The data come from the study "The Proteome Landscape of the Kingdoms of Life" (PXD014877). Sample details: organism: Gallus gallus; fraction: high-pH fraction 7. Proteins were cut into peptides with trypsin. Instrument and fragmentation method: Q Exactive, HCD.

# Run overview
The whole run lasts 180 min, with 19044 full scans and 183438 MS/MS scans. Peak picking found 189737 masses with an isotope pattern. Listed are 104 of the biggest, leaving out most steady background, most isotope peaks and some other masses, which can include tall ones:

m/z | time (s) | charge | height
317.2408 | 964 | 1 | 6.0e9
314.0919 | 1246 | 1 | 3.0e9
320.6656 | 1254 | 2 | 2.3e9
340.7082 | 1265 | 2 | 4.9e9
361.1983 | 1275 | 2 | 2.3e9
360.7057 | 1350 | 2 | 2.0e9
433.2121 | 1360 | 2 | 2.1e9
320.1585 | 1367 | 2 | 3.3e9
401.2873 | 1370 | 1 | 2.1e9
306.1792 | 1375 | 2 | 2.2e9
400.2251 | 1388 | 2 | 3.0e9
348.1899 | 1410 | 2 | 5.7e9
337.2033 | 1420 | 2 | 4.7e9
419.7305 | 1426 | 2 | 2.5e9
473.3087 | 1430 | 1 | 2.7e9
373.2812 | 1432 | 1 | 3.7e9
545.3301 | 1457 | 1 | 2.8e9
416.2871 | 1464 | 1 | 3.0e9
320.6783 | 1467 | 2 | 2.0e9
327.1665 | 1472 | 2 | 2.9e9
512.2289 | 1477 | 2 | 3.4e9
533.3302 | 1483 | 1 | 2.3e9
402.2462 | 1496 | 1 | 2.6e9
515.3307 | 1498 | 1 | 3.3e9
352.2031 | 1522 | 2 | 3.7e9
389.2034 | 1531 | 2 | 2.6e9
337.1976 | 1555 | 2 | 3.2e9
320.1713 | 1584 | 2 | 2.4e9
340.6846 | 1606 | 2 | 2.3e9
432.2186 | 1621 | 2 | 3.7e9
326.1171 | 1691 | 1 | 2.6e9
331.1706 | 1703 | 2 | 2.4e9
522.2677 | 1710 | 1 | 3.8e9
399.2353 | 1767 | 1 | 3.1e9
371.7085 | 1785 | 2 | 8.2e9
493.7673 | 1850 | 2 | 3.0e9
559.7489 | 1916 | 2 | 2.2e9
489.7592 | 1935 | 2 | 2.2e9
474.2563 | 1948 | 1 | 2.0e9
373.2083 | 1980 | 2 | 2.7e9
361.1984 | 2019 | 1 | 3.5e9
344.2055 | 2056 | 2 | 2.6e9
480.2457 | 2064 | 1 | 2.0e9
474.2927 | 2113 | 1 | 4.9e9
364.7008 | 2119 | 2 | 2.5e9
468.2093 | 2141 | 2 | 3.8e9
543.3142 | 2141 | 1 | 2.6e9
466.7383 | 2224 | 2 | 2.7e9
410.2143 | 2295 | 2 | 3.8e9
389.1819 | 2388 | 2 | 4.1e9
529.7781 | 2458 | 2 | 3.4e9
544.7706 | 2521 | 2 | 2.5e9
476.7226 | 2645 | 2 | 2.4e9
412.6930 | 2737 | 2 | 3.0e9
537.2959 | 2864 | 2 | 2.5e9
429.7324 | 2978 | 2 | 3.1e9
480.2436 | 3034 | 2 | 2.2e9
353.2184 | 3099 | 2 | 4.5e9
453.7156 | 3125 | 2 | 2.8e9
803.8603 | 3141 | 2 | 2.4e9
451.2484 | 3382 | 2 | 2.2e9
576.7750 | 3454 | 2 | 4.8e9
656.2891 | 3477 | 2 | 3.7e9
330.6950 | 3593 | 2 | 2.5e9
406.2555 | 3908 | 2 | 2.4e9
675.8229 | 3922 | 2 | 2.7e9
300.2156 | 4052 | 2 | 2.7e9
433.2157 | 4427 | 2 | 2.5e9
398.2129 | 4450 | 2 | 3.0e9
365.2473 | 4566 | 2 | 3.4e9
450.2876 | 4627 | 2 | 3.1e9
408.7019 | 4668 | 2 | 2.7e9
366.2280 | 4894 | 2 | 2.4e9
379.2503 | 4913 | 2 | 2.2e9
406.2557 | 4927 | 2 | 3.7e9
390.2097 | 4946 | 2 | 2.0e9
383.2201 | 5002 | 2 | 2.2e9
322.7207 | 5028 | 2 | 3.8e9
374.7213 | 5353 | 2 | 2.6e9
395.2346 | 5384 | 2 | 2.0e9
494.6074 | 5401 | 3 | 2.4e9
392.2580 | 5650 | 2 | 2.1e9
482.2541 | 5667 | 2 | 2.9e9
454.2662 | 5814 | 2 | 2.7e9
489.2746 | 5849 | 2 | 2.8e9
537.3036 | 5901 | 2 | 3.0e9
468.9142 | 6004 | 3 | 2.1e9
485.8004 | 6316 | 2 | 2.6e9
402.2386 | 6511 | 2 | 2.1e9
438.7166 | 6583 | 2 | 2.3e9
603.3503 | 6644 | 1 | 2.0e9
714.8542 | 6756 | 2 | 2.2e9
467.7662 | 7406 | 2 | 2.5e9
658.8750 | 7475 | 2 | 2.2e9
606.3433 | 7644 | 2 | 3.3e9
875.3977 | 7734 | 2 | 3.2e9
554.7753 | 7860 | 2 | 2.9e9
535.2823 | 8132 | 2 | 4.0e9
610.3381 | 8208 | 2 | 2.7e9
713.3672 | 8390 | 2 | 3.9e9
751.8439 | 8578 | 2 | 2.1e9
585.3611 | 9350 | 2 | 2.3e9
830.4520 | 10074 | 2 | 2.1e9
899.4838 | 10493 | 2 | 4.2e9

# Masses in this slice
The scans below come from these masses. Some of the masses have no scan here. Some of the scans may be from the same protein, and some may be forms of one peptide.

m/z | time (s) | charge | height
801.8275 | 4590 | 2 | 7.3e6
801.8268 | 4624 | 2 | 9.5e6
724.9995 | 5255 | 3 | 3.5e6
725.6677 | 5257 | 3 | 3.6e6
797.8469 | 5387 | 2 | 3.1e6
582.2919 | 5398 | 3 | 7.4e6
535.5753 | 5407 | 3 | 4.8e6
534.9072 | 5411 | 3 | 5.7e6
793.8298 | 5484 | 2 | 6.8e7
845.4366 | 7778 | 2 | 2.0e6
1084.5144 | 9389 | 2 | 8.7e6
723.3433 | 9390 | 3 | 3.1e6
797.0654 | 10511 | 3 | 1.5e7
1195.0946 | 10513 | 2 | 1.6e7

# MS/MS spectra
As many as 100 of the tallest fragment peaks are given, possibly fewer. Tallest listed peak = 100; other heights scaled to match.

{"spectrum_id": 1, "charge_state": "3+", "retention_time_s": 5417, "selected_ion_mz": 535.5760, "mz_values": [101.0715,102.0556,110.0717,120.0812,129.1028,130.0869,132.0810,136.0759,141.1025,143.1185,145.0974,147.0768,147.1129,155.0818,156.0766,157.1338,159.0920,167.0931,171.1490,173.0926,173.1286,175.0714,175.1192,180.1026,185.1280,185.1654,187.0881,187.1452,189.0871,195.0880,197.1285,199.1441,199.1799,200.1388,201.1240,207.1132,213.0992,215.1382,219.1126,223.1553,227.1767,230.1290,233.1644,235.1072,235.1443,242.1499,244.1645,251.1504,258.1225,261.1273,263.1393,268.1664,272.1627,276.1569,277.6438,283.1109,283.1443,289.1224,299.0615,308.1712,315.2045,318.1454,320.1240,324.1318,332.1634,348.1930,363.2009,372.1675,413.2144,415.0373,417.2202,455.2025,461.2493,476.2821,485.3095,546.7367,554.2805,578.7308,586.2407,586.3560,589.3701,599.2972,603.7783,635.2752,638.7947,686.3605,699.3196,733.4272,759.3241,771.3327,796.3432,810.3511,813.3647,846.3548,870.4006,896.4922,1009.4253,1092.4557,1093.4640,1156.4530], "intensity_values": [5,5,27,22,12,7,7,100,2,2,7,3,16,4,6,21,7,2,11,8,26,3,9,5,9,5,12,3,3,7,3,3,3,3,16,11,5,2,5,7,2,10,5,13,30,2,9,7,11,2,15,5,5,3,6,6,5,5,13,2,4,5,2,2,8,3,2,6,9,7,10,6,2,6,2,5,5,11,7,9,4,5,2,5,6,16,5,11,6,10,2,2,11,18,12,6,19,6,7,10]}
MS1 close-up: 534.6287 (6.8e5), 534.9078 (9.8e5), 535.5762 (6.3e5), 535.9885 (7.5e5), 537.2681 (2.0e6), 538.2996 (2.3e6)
Peptide candidates:
1) VYAIM(ox)YSC(cam)WHEK via the M+2 peak: near certain
Protein: Tyrosine-protein kinase BTK (BTK, Q8JH64)
Peak labels:
136.0759,imm Y
235.1443,a2
110.0717,imm H
1009.4253,y7
846.3548,y6
147.1129,y1
263.1393,b2
129.1028,y1-H2O
578.7308,y8++
207.1132,y3++
1156.4530,y8
413.2144,y3
332.1634,internal AIM(ox)
130.0869,y1-NH3
159.0920,imm W
1093.4640,y8-CH4SO M+1
759.3241,y5
1092.4557,y8-CH4SO
546.7367,y8-CH4SO++
599.2972,y4
635.2752,y9++
102.0556,imm E
276.1569,y2
348.1930,internal YAI

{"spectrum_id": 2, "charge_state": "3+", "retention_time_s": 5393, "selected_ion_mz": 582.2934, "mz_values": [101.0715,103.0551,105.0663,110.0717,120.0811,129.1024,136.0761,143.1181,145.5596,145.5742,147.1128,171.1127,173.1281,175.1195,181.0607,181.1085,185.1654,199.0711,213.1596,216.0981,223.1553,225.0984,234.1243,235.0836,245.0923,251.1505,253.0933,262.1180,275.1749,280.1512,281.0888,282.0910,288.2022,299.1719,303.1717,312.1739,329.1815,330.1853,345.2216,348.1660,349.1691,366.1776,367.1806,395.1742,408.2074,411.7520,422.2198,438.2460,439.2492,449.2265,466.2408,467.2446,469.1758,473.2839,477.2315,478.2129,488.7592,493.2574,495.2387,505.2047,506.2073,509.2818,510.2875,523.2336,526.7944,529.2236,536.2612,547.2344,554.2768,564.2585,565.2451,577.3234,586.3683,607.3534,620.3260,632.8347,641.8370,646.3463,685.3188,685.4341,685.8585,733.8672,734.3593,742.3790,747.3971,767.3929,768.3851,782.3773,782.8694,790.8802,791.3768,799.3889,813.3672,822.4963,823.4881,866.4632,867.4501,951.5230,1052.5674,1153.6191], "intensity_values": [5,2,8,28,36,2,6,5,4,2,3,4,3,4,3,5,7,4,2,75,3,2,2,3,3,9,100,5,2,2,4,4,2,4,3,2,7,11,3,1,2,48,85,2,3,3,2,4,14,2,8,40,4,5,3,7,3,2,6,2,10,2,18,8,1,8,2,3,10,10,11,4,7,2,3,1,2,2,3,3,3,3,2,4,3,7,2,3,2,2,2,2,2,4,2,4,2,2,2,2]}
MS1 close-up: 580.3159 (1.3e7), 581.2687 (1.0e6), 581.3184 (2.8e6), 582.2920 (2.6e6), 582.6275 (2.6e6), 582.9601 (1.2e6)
Peptide candidates:
1) FNNSETTEHVIQGLR: near certain
Protein: Tyrosine-protein kinase BTK (BTK, Q8JH64)
Peak labels:
120.0811,imm F
110.0717,imm H
586.3683,y5
262.1180,b2
101.0715,imm Q
473.2839,y4
822.4963,y7
175.1195,y1
742.3790,y13++
577.3234,y10++
345.2216,y3
733.8672,y13-NH3++
685.4341,y6
245.0923,b2-NH3
411.7520,y7++
234.1243,a2
791.3768,y14-NH3++ M+1
1153.6191,y10
799.3889,y14++
790.8802,y14-NH3++
951.5230,y8
1052.5674,y9
288.2022,y2
641.8370,y11++
632.8347,y11-H2O++
526.7944,y9++
348.1660,a3

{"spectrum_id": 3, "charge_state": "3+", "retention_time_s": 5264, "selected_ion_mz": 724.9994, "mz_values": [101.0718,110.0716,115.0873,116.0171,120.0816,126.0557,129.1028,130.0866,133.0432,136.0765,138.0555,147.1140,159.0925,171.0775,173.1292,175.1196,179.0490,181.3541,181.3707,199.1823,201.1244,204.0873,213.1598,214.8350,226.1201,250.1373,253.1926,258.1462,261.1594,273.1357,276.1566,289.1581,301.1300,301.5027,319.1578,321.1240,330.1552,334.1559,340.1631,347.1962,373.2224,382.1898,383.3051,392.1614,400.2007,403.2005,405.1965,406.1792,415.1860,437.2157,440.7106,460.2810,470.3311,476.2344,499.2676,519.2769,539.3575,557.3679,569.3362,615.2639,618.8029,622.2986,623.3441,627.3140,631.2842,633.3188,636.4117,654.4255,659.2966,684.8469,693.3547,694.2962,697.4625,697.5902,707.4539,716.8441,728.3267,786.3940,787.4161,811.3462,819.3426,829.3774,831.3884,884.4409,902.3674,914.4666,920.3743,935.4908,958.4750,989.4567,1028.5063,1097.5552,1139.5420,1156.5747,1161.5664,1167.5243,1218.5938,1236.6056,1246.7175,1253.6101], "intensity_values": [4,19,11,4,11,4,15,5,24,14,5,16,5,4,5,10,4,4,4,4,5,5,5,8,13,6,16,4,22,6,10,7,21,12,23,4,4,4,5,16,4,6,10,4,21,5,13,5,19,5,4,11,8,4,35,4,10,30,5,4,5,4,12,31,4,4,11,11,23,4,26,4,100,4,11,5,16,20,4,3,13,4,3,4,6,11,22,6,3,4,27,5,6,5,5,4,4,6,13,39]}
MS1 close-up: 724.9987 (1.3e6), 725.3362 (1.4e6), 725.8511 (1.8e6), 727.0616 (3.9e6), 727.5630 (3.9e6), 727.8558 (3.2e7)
Peptide candidates:
1) HYVVC(cam)C(cam)TPQNQYYLAEK: near certain
Protein: Tyrosine-protein kinase BTK (BTK, Q8JH64)
Peak labels:
1253.6101,y10
499.2676,b4
627.3140,y10++
1028.5063,y8
133.0432,imm C(cam)
659.2966,b5
920.3743,b7
400.2007,b3
301.1300,b2
786.3940,y6
110.0716,imm H
347.1962,y3
147.1140,y1
129.1028,y1-H2O
136.0765,imm Y
819.3426,b6
623.3441,y5
914.4666,y7
460.2810,y4
276.1566,y2
273.1357,a2
1236.6056,y10-NH3
250.1373,b4++
382.1898,b3-H2O
1139.5420,y9-NH3
902.3674,b7-H2O
1156.5747,y9
618.8029,y10-NH3++
130.0866,y1-NH3
340.1631,internal PQN
101.0718,imm Q
330.1552,b5++
694.2962,b11++
258.1462,y2-H2O
631.2842,internal PQNQY

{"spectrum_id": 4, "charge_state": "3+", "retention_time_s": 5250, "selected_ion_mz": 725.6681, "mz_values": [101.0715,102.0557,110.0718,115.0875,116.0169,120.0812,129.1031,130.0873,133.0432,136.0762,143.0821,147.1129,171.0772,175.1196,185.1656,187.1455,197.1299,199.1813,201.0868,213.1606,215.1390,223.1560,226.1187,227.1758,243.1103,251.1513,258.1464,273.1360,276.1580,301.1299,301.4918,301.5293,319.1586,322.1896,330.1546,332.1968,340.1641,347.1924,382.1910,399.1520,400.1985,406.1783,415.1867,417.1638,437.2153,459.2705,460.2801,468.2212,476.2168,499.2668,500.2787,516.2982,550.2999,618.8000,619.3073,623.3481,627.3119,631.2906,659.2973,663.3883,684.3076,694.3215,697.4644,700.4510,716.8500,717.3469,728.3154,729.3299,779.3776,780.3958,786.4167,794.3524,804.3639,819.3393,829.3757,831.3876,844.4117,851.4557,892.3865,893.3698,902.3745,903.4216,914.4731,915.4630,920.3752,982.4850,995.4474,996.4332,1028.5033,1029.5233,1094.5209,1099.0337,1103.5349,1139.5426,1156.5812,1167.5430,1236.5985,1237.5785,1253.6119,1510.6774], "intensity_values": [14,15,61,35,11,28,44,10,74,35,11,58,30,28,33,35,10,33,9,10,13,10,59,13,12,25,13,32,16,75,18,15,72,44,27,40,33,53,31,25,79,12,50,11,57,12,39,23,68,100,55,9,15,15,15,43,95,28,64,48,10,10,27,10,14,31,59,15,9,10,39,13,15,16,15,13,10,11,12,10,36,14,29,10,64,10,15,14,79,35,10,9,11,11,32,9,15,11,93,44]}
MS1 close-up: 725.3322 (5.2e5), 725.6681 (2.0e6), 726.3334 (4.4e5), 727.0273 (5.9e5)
Peptide candidates:
1) HYVVC(cam)C(cam)TPQNQYYLAEK via the M+2 peak: near certain
Protein: Tyrosine-protein kinase BTK (BTK, Q8JH64)
Peak labels:
499.2668,b4
627.3119,y10++
1253.6119,y10
1028.5033,y8
400.1985,b3
301.1299,b2
133.0432,imm C(cam)
659.2973,b5
920.3752,b7
110.0718,imm H
226.1187,internal PQ
147.1129,y1
347.1924,y3
129.1031,y1-H2O
623.3481,y5
786.4167,y6
460.2801,y4
902.3745,b7-H2O
136.0762,imm Y
340.1641,internal PQN
1156.5812,y9
273.1360,a2
382.1910,b3-H2O
914.4731,y7
330.1546,b5++
468.2212,internal PQNQ
819.3393,b6
276.1580,y2
619.3073,y10-NH3++ M+1
618.8000,y10-NH3++
1236.5985,y10-NH3
102.0557,imm E
101.0715,imm Q
794.3524,internal PQNQYY
258.1464,y2-H2O
243.1103,internal QN
892.3865,a7
1139.5426,y9-NH3
130.0873,y1-NH3
201.0868,internal AE

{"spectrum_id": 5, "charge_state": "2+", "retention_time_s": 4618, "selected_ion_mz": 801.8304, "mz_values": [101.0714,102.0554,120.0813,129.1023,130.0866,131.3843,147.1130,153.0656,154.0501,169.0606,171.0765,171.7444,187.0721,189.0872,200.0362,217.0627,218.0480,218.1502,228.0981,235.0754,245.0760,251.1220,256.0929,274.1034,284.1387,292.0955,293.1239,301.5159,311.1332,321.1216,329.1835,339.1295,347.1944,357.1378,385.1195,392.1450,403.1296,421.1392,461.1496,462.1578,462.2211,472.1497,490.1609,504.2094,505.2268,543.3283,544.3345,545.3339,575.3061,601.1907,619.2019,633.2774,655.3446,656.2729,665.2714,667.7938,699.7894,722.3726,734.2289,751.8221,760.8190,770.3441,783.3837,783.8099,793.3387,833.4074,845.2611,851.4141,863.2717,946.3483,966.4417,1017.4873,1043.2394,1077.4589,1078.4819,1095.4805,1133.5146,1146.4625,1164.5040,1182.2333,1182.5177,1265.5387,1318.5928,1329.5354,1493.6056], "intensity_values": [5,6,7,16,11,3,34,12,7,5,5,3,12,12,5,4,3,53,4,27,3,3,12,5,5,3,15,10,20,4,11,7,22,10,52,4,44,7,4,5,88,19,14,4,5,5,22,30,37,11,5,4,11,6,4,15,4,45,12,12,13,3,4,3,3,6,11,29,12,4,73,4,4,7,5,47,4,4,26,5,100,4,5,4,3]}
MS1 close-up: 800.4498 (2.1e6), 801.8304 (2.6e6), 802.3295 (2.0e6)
Peptide candidates:
1) EGSM(ox)SEDEFIDEAK: near certain
Protein: Tyrosine-protein kinase BTK (BTK, Q8JH64)
Peak labels:
1182.5177,y10
462.2211,y4
966.4417,y8
218.1502,y2
1095.4805,y9
722.3726,y6
403.1296,b4-H2O
575.3061,y5
147.1130,y1
851.4141,y7
235.0754,internal SM(ox)
1164.5040,y10-H2O
347.1944,y3
129.1023,y1-H2O
490.1609,b5-H2O
256.0929,b3-H2O
734.2289,b7-H2O
863.2717,b8-H2O
187.0721,b2
130.0866,y1-NH3
329.1835,y3-H2O
357.1378,b4-CH4SO
421.1392,b4
120.0813,imm F
102.0554,a1
833.4074,y7-H2O
656.2729,y11-H2O++
169.0606,b2-H2O
274.1034,b3
505.2268,internal DEFI
619.2019,b6-H2O
217.0627,internal SM(ox)-H2O
392.1450,internal DEF
699.7894,y12-H2O++
461.1496,internal SEDE
245.0760,internal ED
292.0955,internal GSM(ox)

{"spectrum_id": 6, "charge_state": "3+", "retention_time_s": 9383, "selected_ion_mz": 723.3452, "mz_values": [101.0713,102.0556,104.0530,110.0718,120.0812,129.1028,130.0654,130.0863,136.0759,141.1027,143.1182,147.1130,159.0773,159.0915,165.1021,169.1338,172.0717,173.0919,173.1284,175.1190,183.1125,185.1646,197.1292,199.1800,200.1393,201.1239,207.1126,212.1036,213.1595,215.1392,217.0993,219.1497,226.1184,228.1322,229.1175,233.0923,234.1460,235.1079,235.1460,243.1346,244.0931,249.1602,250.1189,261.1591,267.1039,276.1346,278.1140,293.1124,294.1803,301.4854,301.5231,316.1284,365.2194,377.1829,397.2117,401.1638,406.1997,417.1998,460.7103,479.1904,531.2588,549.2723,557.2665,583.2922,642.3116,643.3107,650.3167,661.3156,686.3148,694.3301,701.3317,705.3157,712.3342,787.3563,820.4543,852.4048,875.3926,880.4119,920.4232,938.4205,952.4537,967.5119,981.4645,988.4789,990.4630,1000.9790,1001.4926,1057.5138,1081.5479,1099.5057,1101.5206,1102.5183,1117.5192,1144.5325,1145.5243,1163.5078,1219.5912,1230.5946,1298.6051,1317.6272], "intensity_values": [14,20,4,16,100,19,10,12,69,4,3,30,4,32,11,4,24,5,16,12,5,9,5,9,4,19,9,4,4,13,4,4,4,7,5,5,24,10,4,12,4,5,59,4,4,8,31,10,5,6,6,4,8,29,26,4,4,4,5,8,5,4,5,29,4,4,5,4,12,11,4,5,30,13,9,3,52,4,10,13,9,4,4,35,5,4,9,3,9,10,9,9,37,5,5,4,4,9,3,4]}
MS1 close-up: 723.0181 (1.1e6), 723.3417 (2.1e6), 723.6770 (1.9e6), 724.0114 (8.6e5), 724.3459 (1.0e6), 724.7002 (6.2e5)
Peptide candidates:
1) NYVTATSNSLEIYEWYSK: near certain
Protein: Tyrosine-protein kinase BTK (BTK, Q8JH64)
Peak labels:
136.0759,imm Y
250.1189,a2
875.3926,y6
1117.5192,y8
988.4789,y7
159.0915,imm W
278.1140,b2
712.3342,y5
147.1130,y1
583.2922,y4
377.1829,b3
397.2117,y3
234.1460,y2
102.0556,imm E
201.1239,internal VT
129.1028,y1-H2O
173.1284,internal VT-CO
215.1392,internal LE-CO
938.4205,b9
130.0863,y1-NH3
243.1346,internal LE
694.3301,y5-H2O
920.4232,b9-H2O
1099.5057,y8-H2O
293.1124,internal YE
1230.5946,y9
479.1904,internal YEW
183.1125,internal VT-H2O
173.0919,internal TA
531.2588,b5-H2O
650.3167,b6
549.2723,b5
1163.5078,b11-NH3
406.1997,internal EIY
1317.6272,y10
316.1284,internal EW

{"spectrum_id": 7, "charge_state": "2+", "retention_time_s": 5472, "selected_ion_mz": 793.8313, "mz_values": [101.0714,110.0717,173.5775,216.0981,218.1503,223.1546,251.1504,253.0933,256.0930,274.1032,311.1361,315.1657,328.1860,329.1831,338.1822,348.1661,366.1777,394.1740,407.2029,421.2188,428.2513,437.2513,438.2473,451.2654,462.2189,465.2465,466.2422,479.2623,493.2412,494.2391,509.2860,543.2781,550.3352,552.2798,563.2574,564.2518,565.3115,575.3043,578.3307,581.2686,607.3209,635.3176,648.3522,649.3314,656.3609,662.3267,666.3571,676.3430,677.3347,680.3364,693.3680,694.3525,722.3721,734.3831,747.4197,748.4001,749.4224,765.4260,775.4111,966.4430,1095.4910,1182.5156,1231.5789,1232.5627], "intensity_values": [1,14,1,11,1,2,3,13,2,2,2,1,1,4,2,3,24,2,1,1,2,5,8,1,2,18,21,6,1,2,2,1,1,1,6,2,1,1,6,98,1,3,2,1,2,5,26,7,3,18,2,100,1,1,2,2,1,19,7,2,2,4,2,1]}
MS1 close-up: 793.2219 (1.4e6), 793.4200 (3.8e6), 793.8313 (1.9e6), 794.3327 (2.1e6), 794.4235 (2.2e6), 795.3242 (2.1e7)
Compared with scan 5, this peptide measures about 16.00 Da lighter. Shared peaks include scan 5's b3, y2, y4, y5, y6, y8, y9 and y10.
Peptide candidates:
1) EGSMSEDEFIDEAK: very likely
Protein: Tyrosine-protein kinase BTK (BTK, Q8JH64)
Peak labels:
1182.5156,y10
329.1831,y3-H2O
462.2189,y4
966.4430,y8
1095.4910,y9
274.1032,b3
256.0930,b3-H2O
722.3721,y6
218.1503,y2
575.3043,y5

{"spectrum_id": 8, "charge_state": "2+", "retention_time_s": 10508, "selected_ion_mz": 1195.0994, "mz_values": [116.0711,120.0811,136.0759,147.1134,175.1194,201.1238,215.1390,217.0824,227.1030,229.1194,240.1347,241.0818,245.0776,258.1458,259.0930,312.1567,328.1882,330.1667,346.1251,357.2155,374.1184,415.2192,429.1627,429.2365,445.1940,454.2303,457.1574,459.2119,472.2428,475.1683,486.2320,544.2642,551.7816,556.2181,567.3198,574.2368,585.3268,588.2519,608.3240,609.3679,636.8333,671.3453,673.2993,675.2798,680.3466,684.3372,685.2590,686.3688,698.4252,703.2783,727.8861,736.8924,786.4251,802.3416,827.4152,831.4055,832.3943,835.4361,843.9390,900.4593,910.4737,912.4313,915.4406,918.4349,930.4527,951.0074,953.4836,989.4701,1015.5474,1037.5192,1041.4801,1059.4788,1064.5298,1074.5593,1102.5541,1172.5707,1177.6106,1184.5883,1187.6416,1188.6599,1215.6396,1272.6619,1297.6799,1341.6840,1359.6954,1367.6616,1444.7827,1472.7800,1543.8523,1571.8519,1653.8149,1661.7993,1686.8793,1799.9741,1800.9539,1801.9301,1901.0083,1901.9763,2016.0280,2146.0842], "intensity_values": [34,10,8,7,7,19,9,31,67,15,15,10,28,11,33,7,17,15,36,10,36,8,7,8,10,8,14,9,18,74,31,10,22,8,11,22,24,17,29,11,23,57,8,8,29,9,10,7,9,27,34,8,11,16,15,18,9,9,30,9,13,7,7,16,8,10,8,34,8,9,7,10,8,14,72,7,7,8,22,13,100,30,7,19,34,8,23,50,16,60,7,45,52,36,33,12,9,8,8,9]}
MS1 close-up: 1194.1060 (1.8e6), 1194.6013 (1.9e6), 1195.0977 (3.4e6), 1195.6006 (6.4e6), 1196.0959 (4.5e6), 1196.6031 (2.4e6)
Peptide candidates:
1) AEERPTFSALLGSIVDITDEEP: very likely
Protein: Tyrosine-protein kinase BTK (BTK, Q8JH64)
Peak labels:
1215.6396,b11
475.1683,internal TDEE
1102.5541,b10
227.1030,y2-H2O
1571.8519,b15
671.3453,b13-H2O++
1686.8793,b16
1472.7800,b14
374.1184,internal DEE
1799.9741,b17
346.1251,internal TDE
989.4701,b9
727.8861,b14-H2O++
116.0711,y1
1359.6954,b13
259.0930,internal EE
217.0824,internal TD
486.2320,b4
1272.6619,b12
843.9390,b16++
680.3466,b13++
608.3240,b11++
245.0776,internal DE
1444.7827,a14
636.8333,b12++
1187.6416,a11
201.1238,internal SI
1341.6840,b13-H2O
831.4055,b7
328.1882,internal IVD
1543.8523,a15
918.4349,b8
229.1194,internal DI
240.1347,internal LGS-H2O
330.1667,internal DIT
1074.5593,a10
258.1458,internal LGS
786.4251,b15++
241.0818,internal EE-H2O
951.0074,b18++
445.1940,internal DITD
357.2155,internal GSIV
120.0811,imm F
835.4361,b16-NH3++
1901.0083,b18
459.2119,internal ITDE
684.3372,b6
215.1390,internal IT
2016.0280,b19
415.2192,internal SIVD
736.8924,b14++
429.2365,internal VDIT
1064.5298,b20-NH3++
312.1567,internal DIT-H2O

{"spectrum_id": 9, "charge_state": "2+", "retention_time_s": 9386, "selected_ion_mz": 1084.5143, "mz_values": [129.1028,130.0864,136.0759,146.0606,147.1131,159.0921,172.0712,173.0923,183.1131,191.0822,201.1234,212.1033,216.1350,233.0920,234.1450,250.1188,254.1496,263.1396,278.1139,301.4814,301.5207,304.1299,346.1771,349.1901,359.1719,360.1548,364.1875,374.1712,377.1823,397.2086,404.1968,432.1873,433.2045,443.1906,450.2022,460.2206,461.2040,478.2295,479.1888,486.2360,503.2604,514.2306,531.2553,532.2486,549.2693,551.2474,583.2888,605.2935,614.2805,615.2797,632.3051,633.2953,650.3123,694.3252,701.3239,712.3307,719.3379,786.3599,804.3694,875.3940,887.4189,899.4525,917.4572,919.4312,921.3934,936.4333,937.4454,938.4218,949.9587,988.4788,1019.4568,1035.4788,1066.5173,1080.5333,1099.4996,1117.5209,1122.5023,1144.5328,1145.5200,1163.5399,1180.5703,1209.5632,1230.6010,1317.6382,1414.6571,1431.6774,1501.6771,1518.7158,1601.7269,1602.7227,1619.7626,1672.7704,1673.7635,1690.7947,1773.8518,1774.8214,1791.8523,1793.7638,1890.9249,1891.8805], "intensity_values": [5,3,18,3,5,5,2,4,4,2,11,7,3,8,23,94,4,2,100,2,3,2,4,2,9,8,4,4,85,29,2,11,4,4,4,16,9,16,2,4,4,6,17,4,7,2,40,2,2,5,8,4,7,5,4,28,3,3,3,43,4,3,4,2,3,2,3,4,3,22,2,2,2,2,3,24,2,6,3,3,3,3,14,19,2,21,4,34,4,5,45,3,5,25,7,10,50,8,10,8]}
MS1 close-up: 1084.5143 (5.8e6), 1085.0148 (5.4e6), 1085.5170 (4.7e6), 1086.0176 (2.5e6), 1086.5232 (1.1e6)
Same neutral mass as scan 6, at another charge and at about the same time. The peaks in common include that scan's y3, y4, y5, y6, y7, y8, y9 and y10.
Peptide candidates:
1) NYVTATSNSLEIYEWYSK: near certain
Protein: Tyrosine-protein kinase BTK (BTK, Q8JH64)
Peak labels:
278.1139,b2
250.1188,a2
377.1823,b3
1791.8523,y15
1619.7626,y13
875.3940,y6
583.2888,y4
1518.7158,y12
397.2086,y3
712.3307,y5
1690.7947,y14
1117.5209,y8
234.1450,y2
988.4788,y7
1431.6774,y11
1317.6382,y10
136.0759,imm Y
531.2553,b5-H2O
478.2295,b4
460.2206,b4-H2O
1230.6010,y9
201.1234,internal VT
1774.8214,y15-NH3
1890.9249,y16
359.1719,b3-H2O
461.2040,b4-NH3
360.1548,b3-NH3
632.3051,b6-H2O
650.3123,b6
549.2693,b5
129.1028,y1-H2O
1602.7227,y13-NH3
159.0921,imm W
147.1131,y1
694.3252,y5-H2O
1673.7635,y14-NH3
938.4218,b9
1501.6771,y12-NH3
887.4189,y15-H2O++
346.1771,internal YVT-H2O
183.1131,internal VT-H2O
173.0923,internal TA
364.1875,internal YVT
719.3379,b7-H2O
130.0864,y1-NH3
216.1350,y2-H2O
937.4454,y16-NH3++
921.3934,b9-NH3
349.1901,a3
1414.6571,y11-NH3
263.1396,internal YV

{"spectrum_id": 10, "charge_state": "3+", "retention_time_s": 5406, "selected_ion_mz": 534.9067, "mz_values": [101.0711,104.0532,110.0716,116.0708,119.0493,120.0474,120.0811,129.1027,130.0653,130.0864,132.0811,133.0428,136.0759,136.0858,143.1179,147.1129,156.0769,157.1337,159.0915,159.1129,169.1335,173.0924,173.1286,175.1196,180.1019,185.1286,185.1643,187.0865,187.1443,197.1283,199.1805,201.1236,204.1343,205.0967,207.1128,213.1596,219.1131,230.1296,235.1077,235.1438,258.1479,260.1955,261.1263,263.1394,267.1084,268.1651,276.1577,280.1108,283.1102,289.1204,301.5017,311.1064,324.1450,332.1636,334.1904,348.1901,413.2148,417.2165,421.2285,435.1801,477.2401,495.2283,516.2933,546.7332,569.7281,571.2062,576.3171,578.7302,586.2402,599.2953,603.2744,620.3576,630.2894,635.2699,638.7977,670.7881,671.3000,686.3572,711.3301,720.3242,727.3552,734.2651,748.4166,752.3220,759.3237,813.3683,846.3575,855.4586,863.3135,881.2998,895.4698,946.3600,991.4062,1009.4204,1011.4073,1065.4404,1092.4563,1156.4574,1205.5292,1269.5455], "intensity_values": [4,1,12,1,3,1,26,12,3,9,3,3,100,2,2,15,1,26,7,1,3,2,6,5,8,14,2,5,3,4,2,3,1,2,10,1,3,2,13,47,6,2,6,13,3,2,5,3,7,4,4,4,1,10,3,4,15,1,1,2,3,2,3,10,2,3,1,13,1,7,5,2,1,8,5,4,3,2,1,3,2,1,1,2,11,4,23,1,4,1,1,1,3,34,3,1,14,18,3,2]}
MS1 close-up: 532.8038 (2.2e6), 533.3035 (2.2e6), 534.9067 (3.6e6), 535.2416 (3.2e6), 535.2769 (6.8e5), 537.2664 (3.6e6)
Peptide candidates:
1) VYAIM(ox)YSC(cam)WHEK: near certain
Protein: Tyrosine-protein kinase BTK (BTK, Q8JH64)
Peak labels:
136.0759,imm Y
235.1438,a2
1009.4204,y7
157.1337,internal AI-CO
846.3575,y6
1156.4574,y8
147.1129,y1
413.2148,y3
1092.4563,y8-CH4SO
185.1286,internal AI
263.1394,b2
578.7302,y8++
235.1077,internal YA
129.1027,y1-H2O
110.0716,imm H
759.3237,y5
207.1128,y3++
546.7332,y8-CH4SO++
332.1636,internal AIM(ox)
130.0864,y1-NH3
635.2699,y9++
599.2953,y4
283.1102,internal M(ox)Y-CO
159.0915,imm W
261.1263,internal IM(ox)
258.1479,y2-H2O
276.1577,y2
603.2744,y9-CH4SO++
638.7977,y10-CH4SO++
348.1901,internal YAI
670.7881,y10++
311.1064,internal M(ox)Y
267.1084,internal HE
991.4062,y7-H2O
720.3242,y11-CH4SO++
571.2062,internal SC(cam)WH
133.0428,imm C(cam)
752.3220,y11++
495.2283,internal YAIM(ox)
569.7281,y8-H2O++
1269.5455,y9
104.0532,imm M
324.1450,internal WH

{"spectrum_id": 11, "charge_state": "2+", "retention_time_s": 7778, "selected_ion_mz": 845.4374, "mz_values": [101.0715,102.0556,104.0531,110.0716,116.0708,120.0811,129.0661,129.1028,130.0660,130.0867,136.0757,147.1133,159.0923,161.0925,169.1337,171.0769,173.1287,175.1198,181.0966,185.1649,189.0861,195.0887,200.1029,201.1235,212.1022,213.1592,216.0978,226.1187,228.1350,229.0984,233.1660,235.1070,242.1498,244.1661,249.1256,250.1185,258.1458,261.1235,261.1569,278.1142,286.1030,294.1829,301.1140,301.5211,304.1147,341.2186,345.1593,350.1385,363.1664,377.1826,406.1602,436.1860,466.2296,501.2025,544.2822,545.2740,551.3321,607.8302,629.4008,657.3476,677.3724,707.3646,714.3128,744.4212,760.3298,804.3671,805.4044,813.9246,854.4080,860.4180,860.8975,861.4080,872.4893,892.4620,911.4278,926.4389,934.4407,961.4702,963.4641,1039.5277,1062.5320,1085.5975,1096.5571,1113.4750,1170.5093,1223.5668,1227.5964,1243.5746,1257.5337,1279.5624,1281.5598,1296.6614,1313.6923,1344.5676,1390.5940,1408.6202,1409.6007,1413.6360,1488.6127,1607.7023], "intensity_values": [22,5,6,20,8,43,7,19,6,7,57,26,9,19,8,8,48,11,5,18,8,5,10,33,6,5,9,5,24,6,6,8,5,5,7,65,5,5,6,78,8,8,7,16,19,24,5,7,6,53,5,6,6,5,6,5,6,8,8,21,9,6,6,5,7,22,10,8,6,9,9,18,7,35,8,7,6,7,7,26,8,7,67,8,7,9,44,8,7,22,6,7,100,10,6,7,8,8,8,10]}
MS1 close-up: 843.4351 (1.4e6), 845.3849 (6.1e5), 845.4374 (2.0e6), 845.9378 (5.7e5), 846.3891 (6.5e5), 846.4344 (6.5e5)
Peptide candidates:
1) NYVPMNVQDLQLQK: near certain
Protein: Tyrosine-protein kinase BTK (BTK, Q8JH64)
Peak labels:
1313.6923,y11
278.1142,b2
250.1185,a2
136.0757,imm Y
377.1826,b3
147.1133,y1
101.0715,imm Q
657.3476,y11++
129.1028,y1-H2O
629.4008,y5
872.4893,y7
1085.5975,y9
1296.6614,y11-NH3
130.0867,y1-NH3
104.0531,imm M
258.1458,y2-NH3
744.4212,y6
345.1593,internal MNV

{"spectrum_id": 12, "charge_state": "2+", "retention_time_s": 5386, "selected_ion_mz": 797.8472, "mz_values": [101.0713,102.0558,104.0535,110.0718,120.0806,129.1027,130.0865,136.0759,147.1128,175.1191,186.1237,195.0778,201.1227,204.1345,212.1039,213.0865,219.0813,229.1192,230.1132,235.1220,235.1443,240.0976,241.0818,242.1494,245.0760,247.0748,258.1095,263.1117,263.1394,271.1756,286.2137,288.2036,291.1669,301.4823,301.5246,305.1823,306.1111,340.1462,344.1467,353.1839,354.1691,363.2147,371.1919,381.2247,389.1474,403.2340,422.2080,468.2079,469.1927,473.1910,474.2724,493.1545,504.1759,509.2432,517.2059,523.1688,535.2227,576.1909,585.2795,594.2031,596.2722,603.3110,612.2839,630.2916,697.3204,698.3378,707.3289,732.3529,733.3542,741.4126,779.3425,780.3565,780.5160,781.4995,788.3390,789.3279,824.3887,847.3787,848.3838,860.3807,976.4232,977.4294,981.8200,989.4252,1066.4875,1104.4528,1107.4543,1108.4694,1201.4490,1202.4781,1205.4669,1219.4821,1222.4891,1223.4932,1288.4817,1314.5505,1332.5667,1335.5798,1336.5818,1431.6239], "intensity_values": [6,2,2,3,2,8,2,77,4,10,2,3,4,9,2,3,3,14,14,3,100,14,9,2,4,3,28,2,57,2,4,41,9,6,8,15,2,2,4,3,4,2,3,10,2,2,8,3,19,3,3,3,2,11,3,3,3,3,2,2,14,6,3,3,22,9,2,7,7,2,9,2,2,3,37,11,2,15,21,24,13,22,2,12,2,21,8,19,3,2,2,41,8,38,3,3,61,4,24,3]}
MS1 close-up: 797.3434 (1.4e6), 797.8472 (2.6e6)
Peptide candidates:
1) YVLDDEYTSSMGSK: very likely
Protein: Tyrosine-protein kinase BTK (BTK, Q8JH64)
Peak labels:
235.1443,a2
136.0759,imm Y
1332.5667,y12
263.1394,b2
1219.4821,y11
860.3807,y8
697.3204,y7
1104.4528,y10
229.1192,internal LD
596.2722,y6
989.4252,y9
509.2432,y5
291.1669,y3
422.2080,y4
129.1027,y1-H2O
147.1128,y1
245.0760,internal DE
201.1227,internal LD-CO
344.1467,internal LDD
523.1688,internal DDEY
219.0813,internal SM
473.1910,internal LDDE
1314.5505,y12-H2O
1431.6239,y13
102.0558,imm E
130.0865,y1-NH3
306.1111,internal SSM
104.0535,imm M
Probable second peptide in the scan: QEIDMEDEEADLR/2 at m/z 796.84, with y1 175.1191, b2 258.1095, y2 288.2036, b3 371.1919, y3 403.2340, y5 603.3110, y6 732.3529, y7 847.3787, y8 976.4232, y10 1222.4891, y11 1335.5798

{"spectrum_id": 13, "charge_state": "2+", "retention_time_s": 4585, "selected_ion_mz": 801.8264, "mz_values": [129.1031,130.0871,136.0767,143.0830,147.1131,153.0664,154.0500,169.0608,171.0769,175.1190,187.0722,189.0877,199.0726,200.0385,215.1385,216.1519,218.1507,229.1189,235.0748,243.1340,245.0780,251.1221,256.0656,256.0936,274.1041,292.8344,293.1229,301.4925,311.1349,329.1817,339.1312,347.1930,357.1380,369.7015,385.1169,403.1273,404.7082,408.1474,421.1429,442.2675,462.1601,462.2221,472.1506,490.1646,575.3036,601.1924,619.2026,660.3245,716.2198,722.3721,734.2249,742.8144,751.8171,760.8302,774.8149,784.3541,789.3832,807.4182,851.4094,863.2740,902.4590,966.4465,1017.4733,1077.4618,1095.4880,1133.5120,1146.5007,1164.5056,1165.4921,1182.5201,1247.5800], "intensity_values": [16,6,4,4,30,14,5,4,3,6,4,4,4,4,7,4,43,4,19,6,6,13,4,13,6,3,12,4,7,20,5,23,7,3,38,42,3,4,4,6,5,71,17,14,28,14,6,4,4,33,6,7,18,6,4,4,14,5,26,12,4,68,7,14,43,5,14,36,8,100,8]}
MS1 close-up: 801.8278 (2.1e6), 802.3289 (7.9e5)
Same precursor as scan 5. Shared peaks include that scan's y3, y4, y5, y6, y7, y8, y9 and y10.
Peptide candidates:
1) EGSM(ox)SEDEFIDEAK: near certain
Protein: Tyrosine-protein kinase BTK (BTK, Q8JH64)
Peak labels:
1182.5201,y10
462.2221,y4
966.4465,y8
1095.4880,y9
218.1507,y2
403.1273,b4-H2O
1164.5056,y10-H2O
722.3721,y6
147.1131,y1
575.3036,y5
851.4094,y7
347.1930,y3
329.1817,y3-H2O
235.0748,internal SM(ox)
129.1031,y1-H2O
490.1646,b5-H2O
256.0936,b3-H2O
863.2740,b8-H2O
1165.4921,y10-NH3
734.2249,b7-H2O
130.0871,y1-NH3
274.1041,b3
245.0780,internal ED
619.2026,b6-H2O
169.0608,b2-H2O
421.1429,b4
187.0722,b2
229.1189,internal ID

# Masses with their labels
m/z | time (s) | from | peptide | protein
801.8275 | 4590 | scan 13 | EGSM(ox)SEDEFIDEAK | BTK
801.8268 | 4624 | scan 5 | EGSM(ox)SEDEFIDEAK | BTK
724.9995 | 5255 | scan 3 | HYVVC(cam)C(cam)TPQNQYYLAEK | BTK
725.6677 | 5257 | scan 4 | HYVVC(cam)C(cam)TPQNQYYLAEK via the M+2 peak | BTK
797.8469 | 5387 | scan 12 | YVLDDEYTSSMGSK | BTK
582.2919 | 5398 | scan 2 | FNNSETTEHVIQGLR | BTK
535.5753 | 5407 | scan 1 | VYAIM(ox)YSC(cam)WHEK via the M+2 peak | BTK
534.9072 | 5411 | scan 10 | VYAIM(ox)YSC(cam)WHEK | BTK
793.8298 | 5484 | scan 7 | EGSMSEDEFIDEAK | BTK
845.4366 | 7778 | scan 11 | NYVPMNVQDLQLQK | BTK
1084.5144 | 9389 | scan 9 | NYVTATSNSLEIYEWYSK | BTK
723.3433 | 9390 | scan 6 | NYVTATSNSLEIYEWYSK | BTK
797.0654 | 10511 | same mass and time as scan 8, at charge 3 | AEERPTFSALLGSIVDITDEEP | BTK
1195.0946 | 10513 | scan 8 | AEERPTFSALLGSIVDITDEEP | BTK

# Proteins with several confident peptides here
- Scans 1, 2, 3, 4, 5, 6, 7, 8, 9, 10, 11, 12 and 13: 8 peptides of Tyrosine-protein kinase BTK (BTK, Q8JH64). These scans cover residues 221-234, 264-281, 331-347, 432-445, 543-556, 599-613 and 624-657 of its 657 residues.